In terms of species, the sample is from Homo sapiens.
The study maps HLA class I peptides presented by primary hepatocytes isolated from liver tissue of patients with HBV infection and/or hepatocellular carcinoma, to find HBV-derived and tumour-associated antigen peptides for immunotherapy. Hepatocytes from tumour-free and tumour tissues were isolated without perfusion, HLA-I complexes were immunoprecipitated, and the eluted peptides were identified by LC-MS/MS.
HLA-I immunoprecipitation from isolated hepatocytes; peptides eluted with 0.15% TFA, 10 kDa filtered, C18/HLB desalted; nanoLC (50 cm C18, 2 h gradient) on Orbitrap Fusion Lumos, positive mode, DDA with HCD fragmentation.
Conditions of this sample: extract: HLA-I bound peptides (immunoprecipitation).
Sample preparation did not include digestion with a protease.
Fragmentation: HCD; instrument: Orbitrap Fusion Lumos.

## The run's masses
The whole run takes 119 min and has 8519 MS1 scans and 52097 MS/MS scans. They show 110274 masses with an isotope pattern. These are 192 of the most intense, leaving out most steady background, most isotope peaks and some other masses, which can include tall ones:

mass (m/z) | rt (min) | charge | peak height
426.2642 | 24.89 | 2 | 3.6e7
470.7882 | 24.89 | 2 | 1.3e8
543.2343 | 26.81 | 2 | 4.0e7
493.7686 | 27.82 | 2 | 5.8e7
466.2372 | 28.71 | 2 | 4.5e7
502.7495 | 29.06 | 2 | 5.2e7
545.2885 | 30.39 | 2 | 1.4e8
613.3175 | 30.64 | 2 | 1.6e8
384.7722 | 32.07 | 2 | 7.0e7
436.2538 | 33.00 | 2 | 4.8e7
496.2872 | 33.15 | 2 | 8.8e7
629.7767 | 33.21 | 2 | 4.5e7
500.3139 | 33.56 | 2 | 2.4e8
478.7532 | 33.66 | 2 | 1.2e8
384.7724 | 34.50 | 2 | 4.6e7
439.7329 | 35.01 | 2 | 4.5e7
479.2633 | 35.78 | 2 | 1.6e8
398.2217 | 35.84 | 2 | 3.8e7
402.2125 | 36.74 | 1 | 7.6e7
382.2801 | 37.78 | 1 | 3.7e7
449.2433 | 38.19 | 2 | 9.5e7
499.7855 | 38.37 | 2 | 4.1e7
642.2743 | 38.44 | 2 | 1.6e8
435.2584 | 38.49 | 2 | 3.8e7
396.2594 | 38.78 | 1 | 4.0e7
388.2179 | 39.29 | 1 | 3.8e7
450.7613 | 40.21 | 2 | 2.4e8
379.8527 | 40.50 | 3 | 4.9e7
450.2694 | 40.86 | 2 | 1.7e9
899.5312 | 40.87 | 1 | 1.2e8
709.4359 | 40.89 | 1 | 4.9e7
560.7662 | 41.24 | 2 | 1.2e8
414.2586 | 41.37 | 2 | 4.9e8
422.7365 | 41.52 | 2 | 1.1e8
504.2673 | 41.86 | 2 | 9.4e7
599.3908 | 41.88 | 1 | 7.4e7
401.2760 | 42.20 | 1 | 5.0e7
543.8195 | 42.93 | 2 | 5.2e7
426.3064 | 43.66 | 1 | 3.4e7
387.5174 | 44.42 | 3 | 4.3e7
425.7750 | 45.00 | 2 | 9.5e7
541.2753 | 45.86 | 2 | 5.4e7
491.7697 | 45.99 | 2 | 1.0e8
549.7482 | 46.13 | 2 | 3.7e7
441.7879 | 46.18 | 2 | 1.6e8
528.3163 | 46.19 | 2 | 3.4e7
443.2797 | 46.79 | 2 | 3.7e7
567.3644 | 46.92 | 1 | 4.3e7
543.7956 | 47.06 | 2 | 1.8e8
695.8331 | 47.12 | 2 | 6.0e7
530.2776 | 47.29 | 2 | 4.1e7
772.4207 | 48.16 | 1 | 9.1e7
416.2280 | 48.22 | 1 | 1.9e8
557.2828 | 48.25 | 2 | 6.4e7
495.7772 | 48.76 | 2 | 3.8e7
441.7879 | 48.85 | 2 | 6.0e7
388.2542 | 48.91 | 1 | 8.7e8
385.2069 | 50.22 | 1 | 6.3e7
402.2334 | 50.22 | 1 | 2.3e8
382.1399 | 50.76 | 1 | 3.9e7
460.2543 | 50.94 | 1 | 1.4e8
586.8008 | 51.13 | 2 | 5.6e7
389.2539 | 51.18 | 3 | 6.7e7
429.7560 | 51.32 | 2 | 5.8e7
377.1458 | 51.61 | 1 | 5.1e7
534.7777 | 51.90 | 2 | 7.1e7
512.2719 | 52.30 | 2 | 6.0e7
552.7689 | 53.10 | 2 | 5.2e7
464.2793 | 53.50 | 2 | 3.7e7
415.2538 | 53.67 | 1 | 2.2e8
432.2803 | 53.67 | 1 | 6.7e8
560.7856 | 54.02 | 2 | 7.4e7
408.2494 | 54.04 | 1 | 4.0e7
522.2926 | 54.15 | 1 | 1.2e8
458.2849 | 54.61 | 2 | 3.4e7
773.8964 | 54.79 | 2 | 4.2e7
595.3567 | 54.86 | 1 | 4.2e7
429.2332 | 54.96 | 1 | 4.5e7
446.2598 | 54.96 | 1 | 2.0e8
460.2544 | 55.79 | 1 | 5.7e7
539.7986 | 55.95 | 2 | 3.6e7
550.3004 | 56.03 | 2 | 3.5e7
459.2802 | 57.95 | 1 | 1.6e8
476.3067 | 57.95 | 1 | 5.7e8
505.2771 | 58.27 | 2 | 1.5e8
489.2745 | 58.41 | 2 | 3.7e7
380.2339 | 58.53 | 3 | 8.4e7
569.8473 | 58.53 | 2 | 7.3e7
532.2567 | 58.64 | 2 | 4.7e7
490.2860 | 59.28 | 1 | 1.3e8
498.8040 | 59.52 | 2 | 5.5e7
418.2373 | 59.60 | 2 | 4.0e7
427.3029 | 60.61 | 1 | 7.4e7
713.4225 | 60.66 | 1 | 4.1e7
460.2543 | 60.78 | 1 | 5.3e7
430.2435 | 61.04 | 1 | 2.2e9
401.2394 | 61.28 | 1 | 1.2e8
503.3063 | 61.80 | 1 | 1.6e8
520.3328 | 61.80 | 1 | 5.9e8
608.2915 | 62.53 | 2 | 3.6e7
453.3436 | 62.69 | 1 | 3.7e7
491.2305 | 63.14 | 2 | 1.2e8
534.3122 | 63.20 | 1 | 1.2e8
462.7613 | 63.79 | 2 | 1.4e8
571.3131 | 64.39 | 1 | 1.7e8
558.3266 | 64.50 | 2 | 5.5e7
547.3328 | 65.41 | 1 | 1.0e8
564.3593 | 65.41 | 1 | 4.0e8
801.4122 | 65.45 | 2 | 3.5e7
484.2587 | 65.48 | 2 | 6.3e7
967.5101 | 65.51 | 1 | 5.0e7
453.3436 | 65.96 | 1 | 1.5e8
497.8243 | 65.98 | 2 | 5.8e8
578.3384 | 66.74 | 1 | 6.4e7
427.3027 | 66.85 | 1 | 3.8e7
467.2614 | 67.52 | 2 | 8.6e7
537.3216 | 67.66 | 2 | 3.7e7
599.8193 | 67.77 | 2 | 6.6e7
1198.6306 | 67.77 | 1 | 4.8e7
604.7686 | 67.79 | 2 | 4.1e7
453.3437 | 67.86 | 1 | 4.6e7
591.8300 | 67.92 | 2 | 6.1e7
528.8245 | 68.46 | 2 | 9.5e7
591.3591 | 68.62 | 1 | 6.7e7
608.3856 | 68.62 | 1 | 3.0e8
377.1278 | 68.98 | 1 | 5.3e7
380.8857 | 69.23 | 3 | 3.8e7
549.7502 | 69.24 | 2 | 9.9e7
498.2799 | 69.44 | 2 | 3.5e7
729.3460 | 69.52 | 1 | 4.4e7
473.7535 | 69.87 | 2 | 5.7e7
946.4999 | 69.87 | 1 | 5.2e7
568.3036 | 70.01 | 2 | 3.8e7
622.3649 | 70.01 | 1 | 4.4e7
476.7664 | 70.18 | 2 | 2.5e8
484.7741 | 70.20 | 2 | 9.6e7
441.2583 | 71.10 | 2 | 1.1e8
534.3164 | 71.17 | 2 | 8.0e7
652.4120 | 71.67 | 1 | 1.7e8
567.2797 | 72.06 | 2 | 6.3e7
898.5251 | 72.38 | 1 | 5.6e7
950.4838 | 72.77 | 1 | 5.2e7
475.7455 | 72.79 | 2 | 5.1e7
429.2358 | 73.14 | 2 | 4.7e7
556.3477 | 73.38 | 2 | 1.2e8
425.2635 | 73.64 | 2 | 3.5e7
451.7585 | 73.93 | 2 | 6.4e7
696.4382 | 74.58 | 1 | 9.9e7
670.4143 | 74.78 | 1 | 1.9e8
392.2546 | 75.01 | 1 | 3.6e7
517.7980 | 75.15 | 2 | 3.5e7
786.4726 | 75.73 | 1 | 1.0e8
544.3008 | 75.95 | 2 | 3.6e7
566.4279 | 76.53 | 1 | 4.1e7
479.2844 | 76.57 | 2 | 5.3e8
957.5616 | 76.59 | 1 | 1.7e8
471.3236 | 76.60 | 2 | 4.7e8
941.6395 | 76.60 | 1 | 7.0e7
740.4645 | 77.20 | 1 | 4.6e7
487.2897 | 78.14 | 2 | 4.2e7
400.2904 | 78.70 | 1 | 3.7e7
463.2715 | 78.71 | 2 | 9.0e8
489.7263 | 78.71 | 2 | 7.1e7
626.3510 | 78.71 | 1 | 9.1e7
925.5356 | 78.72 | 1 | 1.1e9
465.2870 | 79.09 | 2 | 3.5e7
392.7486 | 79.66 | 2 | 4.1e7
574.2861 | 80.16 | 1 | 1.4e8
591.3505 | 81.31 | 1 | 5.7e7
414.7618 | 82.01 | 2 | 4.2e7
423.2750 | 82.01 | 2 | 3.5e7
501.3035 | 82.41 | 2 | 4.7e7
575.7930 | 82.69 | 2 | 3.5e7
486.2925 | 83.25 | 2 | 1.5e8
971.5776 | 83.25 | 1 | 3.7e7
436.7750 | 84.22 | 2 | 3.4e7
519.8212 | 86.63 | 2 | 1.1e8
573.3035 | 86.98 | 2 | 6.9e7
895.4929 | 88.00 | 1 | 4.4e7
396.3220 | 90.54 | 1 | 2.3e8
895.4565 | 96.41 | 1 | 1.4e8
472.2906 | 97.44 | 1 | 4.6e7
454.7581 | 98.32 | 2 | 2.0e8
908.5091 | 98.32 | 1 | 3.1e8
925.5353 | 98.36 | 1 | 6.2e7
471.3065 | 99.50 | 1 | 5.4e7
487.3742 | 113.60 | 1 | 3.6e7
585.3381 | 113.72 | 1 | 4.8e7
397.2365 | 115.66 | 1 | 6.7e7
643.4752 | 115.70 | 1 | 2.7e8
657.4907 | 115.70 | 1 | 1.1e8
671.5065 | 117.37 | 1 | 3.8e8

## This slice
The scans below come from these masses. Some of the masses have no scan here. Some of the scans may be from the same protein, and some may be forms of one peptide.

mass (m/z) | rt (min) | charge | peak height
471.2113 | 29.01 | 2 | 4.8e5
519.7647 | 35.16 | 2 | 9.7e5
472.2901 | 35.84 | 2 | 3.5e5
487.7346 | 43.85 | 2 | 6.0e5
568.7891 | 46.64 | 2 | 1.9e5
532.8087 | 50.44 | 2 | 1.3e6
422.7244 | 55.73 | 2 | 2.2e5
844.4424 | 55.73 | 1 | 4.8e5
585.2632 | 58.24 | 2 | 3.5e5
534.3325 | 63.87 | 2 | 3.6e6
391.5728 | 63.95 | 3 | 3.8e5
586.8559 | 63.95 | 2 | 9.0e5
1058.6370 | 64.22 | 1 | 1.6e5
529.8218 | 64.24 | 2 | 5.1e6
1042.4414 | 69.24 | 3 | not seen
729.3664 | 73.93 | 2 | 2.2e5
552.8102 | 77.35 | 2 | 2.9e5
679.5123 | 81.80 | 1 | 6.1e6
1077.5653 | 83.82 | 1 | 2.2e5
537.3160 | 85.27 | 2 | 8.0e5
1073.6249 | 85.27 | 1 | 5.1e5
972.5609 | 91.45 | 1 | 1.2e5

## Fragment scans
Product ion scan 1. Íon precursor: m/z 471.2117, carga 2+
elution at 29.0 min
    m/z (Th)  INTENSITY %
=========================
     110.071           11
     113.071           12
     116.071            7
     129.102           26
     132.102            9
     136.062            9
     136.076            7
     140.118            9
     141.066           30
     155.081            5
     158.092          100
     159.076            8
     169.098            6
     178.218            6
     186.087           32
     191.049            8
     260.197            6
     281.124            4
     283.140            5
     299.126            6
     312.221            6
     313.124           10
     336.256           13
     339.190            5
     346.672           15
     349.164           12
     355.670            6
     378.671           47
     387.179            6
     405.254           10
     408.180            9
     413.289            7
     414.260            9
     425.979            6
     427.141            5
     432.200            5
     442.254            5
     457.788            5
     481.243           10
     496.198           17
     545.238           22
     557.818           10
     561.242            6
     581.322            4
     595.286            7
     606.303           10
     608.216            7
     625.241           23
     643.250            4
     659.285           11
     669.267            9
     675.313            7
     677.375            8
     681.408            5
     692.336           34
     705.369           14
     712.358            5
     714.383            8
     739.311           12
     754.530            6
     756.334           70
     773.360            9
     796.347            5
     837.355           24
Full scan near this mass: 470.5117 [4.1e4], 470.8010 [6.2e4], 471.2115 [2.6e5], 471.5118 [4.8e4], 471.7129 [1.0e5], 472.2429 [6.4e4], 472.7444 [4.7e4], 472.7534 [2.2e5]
Annotation: imm H at 110.071, y1 at 132.102, a2 at 158.092, b2 at 186.087, b3 at 283.140, y6-CH4SO^2 at 346.672, internal-PNH at 349.164, y6^2 at 378.671, y3 at 408.180, y4-CH4SO at 481.243, internal-PNHM(+15.99) at 496.198, y4 at 545.238, y5-CH4SO at 595.286, internal-PNHM(+15.99)E at 625.241, y5 at 659.285, y6-CH4SO at 692.336, y6-NH3 at 739.311, y6 at 756.334
Matches: {"NAPNHM(+15.99)EL": 0.99}

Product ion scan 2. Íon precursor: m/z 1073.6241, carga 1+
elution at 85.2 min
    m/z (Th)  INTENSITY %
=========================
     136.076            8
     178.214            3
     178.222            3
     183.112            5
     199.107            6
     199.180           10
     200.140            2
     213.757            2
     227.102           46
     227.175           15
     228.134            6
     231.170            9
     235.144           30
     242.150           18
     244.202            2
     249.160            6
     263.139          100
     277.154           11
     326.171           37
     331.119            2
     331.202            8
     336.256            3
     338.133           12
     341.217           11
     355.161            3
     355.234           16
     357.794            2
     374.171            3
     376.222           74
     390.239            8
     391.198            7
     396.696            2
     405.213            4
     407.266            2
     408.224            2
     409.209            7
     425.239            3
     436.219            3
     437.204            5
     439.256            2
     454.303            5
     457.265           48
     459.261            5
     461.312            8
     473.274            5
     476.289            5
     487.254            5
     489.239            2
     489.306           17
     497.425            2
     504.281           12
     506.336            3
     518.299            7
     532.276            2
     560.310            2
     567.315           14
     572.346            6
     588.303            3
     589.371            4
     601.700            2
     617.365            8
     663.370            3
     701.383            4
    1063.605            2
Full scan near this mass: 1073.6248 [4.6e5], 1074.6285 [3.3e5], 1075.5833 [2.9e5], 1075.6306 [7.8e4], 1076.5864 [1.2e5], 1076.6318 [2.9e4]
Annotation: imm Y at 136.076, internal-PE-CO at 199.107, internal-IL-CO at 199.180, internal-PE at 227.102, internal-IL at 227.175, y2 at 231.170, a2 at 235.144, internal-LQ at 242.150, internal-YI-CO at 249.160, b2 at 263.139, internal-YI at 277.154, internal-PEV at 326.171, internal-QPE at 355.161, internal-ILQ at 355.234, b3 at 376.222, internal-YIL at 390.239, y4-H2O at 439.256, y4 at 457.265, a4 at 461.312, b4 at 489.306, internal-YILQ at 518.299, y5-H2O at 567.315, a5 at 589.371, b5 at 617.365
Matches: {"VYILQPEVI": 0.95}

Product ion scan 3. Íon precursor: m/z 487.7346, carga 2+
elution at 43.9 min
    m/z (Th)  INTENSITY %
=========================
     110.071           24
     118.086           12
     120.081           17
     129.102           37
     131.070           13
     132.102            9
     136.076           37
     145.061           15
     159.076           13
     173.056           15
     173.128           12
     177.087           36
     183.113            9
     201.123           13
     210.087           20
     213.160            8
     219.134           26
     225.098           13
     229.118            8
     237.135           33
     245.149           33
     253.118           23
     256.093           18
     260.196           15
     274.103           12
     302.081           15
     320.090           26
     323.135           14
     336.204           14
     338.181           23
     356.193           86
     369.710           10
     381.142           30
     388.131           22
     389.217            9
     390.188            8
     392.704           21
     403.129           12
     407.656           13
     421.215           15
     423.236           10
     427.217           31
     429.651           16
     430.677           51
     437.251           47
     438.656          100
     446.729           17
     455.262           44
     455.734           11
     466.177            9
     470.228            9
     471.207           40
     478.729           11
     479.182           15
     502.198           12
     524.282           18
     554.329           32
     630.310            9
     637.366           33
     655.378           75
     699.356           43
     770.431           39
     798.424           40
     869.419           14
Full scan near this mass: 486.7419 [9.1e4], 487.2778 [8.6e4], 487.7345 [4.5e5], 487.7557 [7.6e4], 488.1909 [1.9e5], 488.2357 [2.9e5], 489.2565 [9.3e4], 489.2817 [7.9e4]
Annotation: imm H at 110.071, y1 at 132.102, a2 at 145.061, b2 at 173.056, y2-H2O at 201.123, y2 at 219.134, b3-CH4SO at 256.093, b3-H2O at 302.081, b3 at 320.090, internal-VVH at 336.204, y3-H2O at 338.181, y3 at 356.193, y7-H2O^2 at 392.704, b4-H2O at 403.129, y8-H2O^2 at 421.215, internal-VVHS at 423.236, y4-H2O at 437.251, y4 at 455.262, precursor-CH4SO^2 at 455.734, precursor-H2O^2 at 478.729, b5-H2O at 502.198, y5 at 554.329, y6-H2O at 637.366, y6 at 655.378
Matches: {"DGM(+15.99)TVVHSI": 0.99}

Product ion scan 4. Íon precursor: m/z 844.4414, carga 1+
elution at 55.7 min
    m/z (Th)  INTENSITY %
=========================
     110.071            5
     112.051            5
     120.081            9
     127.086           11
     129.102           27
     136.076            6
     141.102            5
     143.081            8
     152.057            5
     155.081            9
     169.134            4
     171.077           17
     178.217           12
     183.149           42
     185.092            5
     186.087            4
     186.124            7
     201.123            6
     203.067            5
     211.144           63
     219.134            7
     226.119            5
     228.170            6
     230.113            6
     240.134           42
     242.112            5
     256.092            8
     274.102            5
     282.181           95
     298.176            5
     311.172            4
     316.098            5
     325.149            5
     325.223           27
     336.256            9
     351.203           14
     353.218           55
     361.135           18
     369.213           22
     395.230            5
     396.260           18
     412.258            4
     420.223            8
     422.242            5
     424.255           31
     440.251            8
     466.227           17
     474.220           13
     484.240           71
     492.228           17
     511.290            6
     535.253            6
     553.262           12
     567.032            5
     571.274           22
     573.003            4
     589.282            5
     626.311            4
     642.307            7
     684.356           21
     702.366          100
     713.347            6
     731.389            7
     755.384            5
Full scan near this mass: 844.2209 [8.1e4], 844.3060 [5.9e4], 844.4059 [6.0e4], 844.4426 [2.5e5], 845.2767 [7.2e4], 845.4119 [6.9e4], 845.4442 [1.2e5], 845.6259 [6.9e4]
Annotation: b2 at 143.081, y2-H2O at 201.123, y2 at 219.134, b3 at 240.134, internal-ASD-H2O at 256.092, internal-ASD at 274.102, internal-APL at 282.181, a4 at 325.223, b4 at 353.218, internal-ASDS at 361.135, internal-PLAS at 369.213, a5 at 396.260, b5 at 424.255, y5-H2O at 474.220, internal-PLASD at 484.240, y5 at 492.228, b6 at 511.290, internal-PLASDS at 571.274, b7 at 626.311, y7-H2O at 684.356, y7 at 702.366, b8 at 713.347
Matches: {"AAPLASDSL": 0.99}

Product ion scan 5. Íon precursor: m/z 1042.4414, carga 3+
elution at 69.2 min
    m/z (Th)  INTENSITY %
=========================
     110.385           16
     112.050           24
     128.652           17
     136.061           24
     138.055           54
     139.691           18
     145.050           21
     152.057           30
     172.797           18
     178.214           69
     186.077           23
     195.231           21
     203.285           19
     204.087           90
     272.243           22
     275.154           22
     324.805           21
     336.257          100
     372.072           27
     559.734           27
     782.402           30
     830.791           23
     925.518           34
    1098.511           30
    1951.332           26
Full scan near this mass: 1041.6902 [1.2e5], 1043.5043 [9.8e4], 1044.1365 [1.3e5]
Annotation: -
Matches: unassigned

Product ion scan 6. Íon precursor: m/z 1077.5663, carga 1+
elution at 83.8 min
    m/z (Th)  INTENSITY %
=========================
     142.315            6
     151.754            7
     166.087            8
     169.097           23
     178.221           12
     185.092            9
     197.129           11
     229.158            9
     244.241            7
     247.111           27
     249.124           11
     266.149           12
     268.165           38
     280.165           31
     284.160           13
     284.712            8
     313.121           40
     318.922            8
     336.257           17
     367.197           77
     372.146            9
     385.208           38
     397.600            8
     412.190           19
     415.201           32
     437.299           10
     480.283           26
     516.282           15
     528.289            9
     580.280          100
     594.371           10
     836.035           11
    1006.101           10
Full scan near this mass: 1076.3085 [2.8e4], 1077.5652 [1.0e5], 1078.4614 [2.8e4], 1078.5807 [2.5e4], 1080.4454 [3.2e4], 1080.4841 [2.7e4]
Annotation: y1 at 166.087, b2 at 185.092, y2-CH4SO at 249.124, internal-PAV at 268.165, b3 at 284.160, y2 at 313.121, b4 at 385.208, y3 at 412.190, internal-PAVM(+15.99) at 415.201, b5-H2O at 480.283, y5-CH4SO at 516.282, y5 at 580.280
Matches: {"SPVTIPAVM(+15.99)F": 0.99}

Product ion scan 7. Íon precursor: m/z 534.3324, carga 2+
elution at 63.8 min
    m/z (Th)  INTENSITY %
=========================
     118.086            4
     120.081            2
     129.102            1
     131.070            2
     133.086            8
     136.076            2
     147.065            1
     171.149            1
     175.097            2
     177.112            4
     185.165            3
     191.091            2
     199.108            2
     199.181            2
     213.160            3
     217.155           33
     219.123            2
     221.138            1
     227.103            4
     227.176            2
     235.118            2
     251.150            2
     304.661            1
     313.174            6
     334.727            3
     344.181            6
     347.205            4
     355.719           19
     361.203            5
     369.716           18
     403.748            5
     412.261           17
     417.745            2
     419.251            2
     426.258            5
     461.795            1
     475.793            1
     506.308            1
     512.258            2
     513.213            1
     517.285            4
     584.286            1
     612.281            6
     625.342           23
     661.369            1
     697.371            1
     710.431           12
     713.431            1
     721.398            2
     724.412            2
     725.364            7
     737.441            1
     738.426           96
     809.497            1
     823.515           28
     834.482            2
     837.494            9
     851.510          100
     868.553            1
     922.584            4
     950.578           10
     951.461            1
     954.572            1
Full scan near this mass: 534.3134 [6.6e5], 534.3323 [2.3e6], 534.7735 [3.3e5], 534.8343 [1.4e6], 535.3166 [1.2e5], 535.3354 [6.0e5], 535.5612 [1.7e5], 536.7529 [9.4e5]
Annotation: y1 at 118.086, internal-IV-CO at 185.165, internal-LI-CO at 199.181, internal-IV at 213.160, y2 at 217.155, internal-LI at 227.176, b6-NH3^2 at 304.661, b6^2 at 313.174, b7-NH3^2 at 361.203, b7^2 at 369.716, b8-NH3^2 at 417.745, b8^2 at 426.258, b9^2 at 475.793, internal-PRSGN at 512.258, b6 at 625.342, a7 at 710.431, b7-NH3 at 721.398, b7 at 738.426, a8 at 823.515, b8-NH3 at 834.482, b8 at 851.510, a9 at 922.584, b9 at 950.578, y9 at 954.572
Matches: {"LPRSGNLIVV": 0.99}

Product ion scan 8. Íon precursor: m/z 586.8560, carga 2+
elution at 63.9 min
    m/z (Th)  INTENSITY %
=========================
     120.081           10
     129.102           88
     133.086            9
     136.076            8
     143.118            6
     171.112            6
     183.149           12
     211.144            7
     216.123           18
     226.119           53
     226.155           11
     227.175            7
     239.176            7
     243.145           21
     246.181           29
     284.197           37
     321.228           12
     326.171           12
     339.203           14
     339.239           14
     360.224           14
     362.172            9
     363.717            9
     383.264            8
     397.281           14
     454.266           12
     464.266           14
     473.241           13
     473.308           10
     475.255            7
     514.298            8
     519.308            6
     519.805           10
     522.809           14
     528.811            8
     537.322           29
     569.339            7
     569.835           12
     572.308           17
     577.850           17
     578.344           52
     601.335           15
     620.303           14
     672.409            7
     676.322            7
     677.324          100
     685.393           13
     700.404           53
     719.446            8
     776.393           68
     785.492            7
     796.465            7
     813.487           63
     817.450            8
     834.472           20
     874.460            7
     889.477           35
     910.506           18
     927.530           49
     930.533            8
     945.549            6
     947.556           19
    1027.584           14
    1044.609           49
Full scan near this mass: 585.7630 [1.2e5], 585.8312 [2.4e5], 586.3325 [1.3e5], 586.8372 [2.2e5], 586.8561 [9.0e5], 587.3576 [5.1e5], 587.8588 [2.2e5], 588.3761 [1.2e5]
Annotation: imm F at 120.081, internal-PI-CO at 183.149, internal-PI at 211.144, b2 at 226.155, internal-NK at 243.145, y2 at 246.181, b3-H2O at 321.228, internal-PID at 326.171, b3 at 339.239, y3 at 360.224, internal-DFV at 362.172, b4 at 454.266, b8^2 at 464.266, internal-PIDF at 473.241, y4 at 473.308, internal-IDFV at 475.255, y9-NH3^2 at 514.298, b9-H2O^2 at 519.308, b9-NH3^2 at 519.805, y9^2 at 522.809, internal-PIDFV at 572.308, precursor-H2O^2 at 577.850, precursor-NH3^2 at 578.344, b5 at 601.335, a6 at 672.409, internal-PIDFVL at 685.393, b6 at 700.404, y6 at 719.446, a7 at 785.492, b7-NH3 at 796.465, b7 at 813.487, y7-NH3 at 817.450, y7 at 834.472, b8-NH3 at 910.506, b8 at 927.530, y8-NH3 at 930.533, y8 at 947.556, y9-NH3 at 1027.584, y9 at 1044.609
Matches: {"KPIDFVLNKV": 0.99}

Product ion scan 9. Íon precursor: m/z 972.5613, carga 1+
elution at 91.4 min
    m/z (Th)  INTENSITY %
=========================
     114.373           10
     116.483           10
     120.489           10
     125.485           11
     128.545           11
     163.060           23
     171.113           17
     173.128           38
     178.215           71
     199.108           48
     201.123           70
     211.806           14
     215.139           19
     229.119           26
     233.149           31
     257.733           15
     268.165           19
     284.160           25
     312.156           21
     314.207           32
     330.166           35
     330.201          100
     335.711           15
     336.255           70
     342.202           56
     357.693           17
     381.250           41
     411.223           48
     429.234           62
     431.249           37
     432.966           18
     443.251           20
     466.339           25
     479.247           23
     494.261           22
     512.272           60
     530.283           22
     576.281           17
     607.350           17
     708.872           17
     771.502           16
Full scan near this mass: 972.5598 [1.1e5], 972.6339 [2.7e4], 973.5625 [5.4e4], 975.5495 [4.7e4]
Annotation: a2 at 201.123, y2-H2O at 215.139, b2 at 229.119, y2 at 233.149, y3 at 330.201, b4-H2O at 411.223, b4 at 429.234, b5-H2O at 512.272, b5 at 530.283
Matches: {"EVVTTIPTI": 0.55, "SLLDLTPTI": 0.30}
The evidence is split between these peptides.

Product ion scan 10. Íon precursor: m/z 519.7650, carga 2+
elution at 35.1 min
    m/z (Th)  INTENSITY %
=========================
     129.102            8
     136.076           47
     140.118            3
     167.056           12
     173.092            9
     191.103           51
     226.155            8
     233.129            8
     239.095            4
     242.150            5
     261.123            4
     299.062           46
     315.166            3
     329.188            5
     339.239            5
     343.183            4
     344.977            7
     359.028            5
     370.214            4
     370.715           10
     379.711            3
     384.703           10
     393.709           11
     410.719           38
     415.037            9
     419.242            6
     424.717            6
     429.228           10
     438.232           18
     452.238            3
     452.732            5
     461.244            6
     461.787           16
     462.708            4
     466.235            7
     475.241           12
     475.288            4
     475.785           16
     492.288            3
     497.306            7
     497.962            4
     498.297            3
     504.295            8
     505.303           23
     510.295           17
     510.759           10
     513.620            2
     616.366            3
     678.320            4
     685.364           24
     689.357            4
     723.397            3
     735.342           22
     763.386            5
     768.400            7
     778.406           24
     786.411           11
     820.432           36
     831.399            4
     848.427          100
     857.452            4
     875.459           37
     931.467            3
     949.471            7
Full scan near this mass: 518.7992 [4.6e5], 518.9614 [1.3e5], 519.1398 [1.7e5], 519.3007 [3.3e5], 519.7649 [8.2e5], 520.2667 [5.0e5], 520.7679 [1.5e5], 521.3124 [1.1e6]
Annotation: imm Y at 136.076, y2-H2O at 173.092, y2 at 191.103, a2 at 233.129, b2 at 261.123, b8^2 at 424.717, y9-H2O^2 at 429.228, y9^2 at 438.232, b9-H2O^2 at 466.235, b9^2 at 475.241, precursor-H2O^2 at 510.759, b6 at 678.320, b7 at 735.342, y8 at 778.406, a8 at 820.432, b8-NH3 at 831.399, b8 at 848.427, y9-H2O at 857.452, y9 at 875.459, b9-H2O at 931.467, b9 at 949.471
Matches: {"YPSRSSGLTA": 0.99}

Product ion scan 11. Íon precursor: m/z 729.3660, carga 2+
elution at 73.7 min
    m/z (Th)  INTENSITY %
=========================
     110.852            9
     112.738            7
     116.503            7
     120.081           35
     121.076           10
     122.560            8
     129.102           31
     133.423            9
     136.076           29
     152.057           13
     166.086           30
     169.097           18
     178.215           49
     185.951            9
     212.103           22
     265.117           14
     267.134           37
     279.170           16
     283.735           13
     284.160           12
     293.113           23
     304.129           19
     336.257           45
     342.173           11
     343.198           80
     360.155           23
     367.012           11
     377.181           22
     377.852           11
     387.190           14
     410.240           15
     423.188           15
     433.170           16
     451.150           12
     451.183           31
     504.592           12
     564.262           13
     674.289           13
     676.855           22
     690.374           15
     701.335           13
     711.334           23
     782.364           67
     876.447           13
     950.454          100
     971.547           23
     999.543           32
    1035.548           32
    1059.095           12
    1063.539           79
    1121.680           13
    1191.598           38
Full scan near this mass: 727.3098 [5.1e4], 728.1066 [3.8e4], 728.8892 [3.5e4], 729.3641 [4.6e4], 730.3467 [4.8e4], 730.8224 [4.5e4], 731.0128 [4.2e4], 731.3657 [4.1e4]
Annotation: imm F at 120.081, imm Y at 136.076, y1 at 166.086, y2 at 267.134, internal-IQT at 343.198, y3-H2O at 377.181, internal-PAIQ at 410.240, b4 at 564.262, b5 at 711.334, b6 at 782.364, b8 at 950.454, b9-CH4SO at 999.543, a9 at 1035.548, b9 at 1063.539, b10 at 1191.598
Matches: {"RYM(+15.99)PFAPAIQTF": 0.99}

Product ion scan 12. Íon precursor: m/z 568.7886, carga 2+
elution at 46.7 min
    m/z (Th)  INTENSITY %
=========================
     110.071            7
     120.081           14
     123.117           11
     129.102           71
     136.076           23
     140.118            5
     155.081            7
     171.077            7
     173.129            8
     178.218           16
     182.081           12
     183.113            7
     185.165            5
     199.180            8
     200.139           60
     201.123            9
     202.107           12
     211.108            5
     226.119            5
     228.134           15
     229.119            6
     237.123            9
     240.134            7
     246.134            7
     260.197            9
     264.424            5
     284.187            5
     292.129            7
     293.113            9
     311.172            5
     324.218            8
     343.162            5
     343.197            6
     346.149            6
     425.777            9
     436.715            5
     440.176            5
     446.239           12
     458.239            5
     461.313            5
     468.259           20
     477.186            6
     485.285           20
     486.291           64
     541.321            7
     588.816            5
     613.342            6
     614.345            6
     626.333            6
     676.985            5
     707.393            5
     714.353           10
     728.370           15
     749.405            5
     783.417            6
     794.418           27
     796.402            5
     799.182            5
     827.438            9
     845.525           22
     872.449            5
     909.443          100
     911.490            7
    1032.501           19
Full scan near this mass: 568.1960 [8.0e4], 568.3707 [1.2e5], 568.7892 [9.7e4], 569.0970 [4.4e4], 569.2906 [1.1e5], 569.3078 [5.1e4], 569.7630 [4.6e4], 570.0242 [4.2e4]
Annotation: imm Y at 136.076, y1 at 182.081, a2 at 200.139, b2-NH3 at 211.108, b2 at 228.134, y2-H2O at 292.129, y2-NH3 at 293.113, b3 at 343.162, internal-SQRL at 485.285, b6 at 714.353, y6 at 794.418, b7 at 827.438, y7 at 909.443
Matches: {"NLDSQRLQY": 0.99}

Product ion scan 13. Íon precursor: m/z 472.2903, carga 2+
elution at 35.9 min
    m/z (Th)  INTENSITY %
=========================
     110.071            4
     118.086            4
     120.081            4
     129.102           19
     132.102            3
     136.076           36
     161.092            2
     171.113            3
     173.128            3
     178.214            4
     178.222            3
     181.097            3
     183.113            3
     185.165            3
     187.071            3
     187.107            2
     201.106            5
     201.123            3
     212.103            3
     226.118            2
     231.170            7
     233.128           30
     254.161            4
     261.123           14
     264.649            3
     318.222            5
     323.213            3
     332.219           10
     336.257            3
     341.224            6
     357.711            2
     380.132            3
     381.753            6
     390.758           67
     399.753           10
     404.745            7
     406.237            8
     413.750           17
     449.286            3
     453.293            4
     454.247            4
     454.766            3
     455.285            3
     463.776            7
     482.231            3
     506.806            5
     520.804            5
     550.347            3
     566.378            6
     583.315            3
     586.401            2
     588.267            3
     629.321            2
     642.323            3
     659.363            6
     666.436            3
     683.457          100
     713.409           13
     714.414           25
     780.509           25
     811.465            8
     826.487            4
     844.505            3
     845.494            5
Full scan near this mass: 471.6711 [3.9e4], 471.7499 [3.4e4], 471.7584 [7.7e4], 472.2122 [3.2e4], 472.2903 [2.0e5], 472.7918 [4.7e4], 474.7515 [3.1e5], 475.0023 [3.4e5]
Annotation: y1 at 118.086, imm Y at 136.076, y2 at 231.170, a2 at 233.128, internal-PR at 254.161, b2 at 261.123, y7^2 at 390.758, b7-H2O^2 at 404.745, b7^2 at 413.750, internal-PRAK at 453.293, precursor-NH3^2 at 463.776, internal-PPRAK at 550.347, internal-PRAKL at 566.378, y5 at 586.401, y6 at 683.457, b6 at 713.409, y7 at 780.509, b7 at 826.487
Matches: {"YPPRAKLV": 0.99}

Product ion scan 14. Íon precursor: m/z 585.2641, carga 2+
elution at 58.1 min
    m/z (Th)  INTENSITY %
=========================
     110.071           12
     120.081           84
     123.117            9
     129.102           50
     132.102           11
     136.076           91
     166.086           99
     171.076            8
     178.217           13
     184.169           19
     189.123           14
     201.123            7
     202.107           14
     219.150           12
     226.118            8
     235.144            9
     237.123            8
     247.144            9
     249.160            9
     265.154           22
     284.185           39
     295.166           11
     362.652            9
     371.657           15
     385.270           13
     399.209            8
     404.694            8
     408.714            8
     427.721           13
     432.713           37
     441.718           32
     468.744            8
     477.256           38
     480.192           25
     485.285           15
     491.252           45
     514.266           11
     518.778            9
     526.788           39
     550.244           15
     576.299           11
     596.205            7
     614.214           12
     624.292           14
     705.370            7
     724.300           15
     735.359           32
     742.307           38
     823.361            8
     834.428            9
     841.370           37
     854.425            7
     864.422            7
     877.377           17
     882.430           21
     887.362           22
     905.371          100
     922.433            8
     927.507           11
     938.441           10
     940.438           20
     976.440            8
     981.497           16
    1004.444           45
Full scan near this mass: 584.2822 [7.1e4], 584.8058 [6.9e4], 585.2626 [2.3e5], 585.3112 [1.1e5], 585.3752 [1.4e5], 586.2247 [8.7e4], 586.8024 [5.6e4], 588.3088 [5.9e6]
Annotation: imm F at 120.081, imm Y at 136.076, y1 at 166.086, y2-H2O at 247.144, y2 at 265.154, b6-H2O^2 at 362.652, b6^2 at 371.657, b6-H2O at 724.300, b6 at 742.307, b7-CH4SO at 841.370, a7 at 877.377, b7-H2O at 887.362, b7 at 905.371, b8-CH4SO at 940.438, a8 at 976.440, b8 at 1004.444
Matches: {"KYSM(+15.99)DTYVF": 0.90}

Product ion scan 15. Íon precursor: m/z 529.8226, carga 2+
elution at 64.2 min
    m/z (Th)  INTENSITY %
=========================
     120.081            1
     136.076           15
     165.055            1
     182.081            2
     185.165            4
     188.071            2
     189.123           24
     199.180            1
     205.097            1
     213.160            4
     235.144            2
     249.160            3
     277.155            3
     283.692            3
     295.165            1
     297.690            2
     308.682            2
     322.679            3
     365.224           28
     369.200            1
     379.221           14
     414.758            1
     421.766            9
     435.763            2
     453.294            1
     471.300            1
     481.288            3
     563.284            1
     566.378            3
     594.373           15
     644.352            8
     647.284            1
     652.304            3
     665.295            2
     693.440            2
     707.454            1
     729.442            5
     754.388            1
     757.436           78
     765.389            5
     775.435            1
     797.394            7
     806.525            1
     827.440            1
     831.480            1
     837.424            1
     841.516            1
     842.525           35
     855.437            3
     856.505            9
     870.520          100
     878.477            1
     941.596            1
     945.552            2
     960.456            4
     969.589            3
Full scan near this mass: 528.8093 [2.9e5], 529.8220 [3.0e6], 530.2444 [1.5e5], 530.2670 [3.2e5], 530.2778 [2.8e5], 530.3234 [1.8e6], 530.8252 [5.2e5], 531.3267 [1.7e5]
Annotation: imm Y at 136.076, internal-IV-CO at 185.165, y2 at 189.123, internal-IV at 213.160, internal-IY-CO at 249.160, internal-IY at 277.155, b5^2 at 297.690, b6^2 at 379.221, b7^2 at 435.763, a4 at 453.294, b4 at 481.288, a5 at 566.378, b5 at 594.373, internal-PRNIY at 644.352, a6 at 729.442, b6 at 757.436, y7-NH3 at 831.480, a7 at 842.525, b7 at 870.520, a8 at 941.596, y8 at 945.552, b8 at 969.589
Matches: {"LPRNIYIVA": 0.99}
Probable second peptide in the scan: VYSRTFTW/2 at m/z 530.27, with y1 at 205.097, b6 at 754.388, y6 at 797.394, b7 at 855.437, y7 at 960.456

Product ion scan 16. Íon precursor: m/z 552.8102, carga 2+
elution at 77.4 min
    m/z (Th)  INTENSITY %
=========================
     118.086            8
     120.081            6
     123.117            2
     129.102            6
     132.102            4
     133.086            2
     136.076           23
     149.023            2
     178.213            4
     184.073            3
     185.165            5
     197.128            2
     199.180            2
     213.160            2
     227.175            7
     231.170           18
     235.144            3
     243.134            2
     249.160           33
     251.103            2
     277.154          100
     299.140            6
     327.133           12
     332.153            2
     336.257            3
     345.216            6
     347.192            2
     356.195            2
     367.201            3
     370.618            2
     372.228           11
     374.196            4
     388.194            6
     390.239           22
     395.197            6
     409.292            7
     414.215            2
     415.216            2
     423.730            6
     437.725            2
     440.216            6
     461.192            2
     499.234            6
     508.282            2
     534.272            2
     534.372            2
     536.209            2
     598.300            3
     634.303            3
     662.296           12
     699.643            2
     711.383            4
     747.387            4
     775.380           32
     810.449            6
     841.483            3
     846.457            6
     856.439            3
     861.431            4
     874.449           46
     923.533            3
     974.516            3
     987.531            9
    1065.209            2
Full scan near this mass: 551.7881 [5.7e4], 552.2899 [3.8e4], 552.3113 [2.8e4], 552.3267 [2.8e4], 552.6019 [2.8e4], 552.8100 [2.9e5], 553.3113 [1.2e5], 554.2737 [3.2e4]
Annotation: y1 at 118.086, imm Y at 136.076, y2-H2O at 213.160, y2 at 231.170, y6^2 at 372.228, b6^2 at 388.194, internal-LHY at 414.215, b7^2 at 437.725, b4 at 499.234, b5-CH4SO at 598.300, a5 at 634.303, b5 at 662.296, b6-CH4SO at 711.383, a6 at 747.387, b6 at 775.380, b7-CH4SO at 810.449, a7 at 846.457, b7-H2O at 856.439, b7 at 874.449, b8-CH4SO at 923.533, b8 at 987.531
Matches: {"TM(+15.99)LHYLVLV": 0.99}

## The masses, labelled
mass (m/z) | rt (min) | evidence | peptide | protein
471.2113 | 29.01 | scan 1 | NAPNHM(+15.99)EL | CPLANE1
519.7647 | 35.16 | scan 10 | YPSRSSGLTA | AIG1
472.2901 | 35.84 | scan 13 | YPPRAKLV | TBC1D4
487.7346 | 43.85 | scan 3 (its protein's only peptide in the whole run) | DGM(+15.99)TVVHSI | PPIC (rests on one peptide)
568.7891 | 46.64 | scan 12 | NLDSQRLQY | UEVLD
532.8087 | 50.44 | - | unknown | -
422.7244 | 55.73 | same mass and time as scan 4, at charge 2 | AAPLASDSL | DCHS1
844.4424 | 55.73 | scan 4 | AAPLASDSL | DCHS1
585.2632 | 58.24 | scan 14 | KYSM(+15.99)DTYVF | UEVLD
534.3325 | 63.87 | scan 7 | LPRSGNLIVV | UNC93B1
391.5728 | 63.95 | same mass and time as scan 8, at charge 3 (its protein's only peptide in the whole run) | KPIDFVLNKV | ZNF800 (rests on one peptide)
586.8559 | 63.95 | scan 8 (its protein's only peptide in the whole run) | KPIDFVLNKV | ZNF800 (rests on one peptide)
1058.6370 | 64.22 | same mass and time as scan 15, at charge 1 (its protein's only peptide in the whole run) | LPRNIYIVA | TSPAN14 (rests on one peptide)
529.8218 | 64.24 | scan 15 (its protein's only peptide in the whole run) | LPRNIYIVA | TSPAN14 (rests on one peptide)
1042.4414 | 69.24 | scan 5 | unknown | -
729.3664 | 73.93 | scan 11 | RYM(+15.99)PFAPAIQTF | UBA7
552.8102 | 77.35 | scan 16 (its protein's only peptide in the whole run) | TM(+15.99)LHYLVLV | SYNJ1 (rests on one peptide)
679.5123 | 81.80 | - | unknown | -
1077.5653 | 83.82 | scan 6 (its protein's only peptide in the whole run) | SPVTIPAVM(+15.99)F | PTGER4 (rests on one peptide)
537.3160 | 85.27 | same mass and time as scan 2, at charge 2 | VYILQPEVI | CPLANE1
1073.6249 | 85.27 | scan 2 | VYILQPEVI | CPLANE1
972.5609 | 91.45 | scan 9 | EVVTTIPTI (uncertain) | -

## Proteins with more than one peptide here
- Scans 1 and 2: 2 peptides of Ciliogenesis and planar polarity effector 1 (CPLANE1, Q9H799). These scans cover residues 702-710 and 1495-1502 of its 3197 residues.
- Scans 12 and 14: 2 peptides of Ubiquitin-conjugating enzyme E2 variant 3 (UEVLD, Q8IX04). These scans cover residues 36-44 and 320-328 of its 471 residues.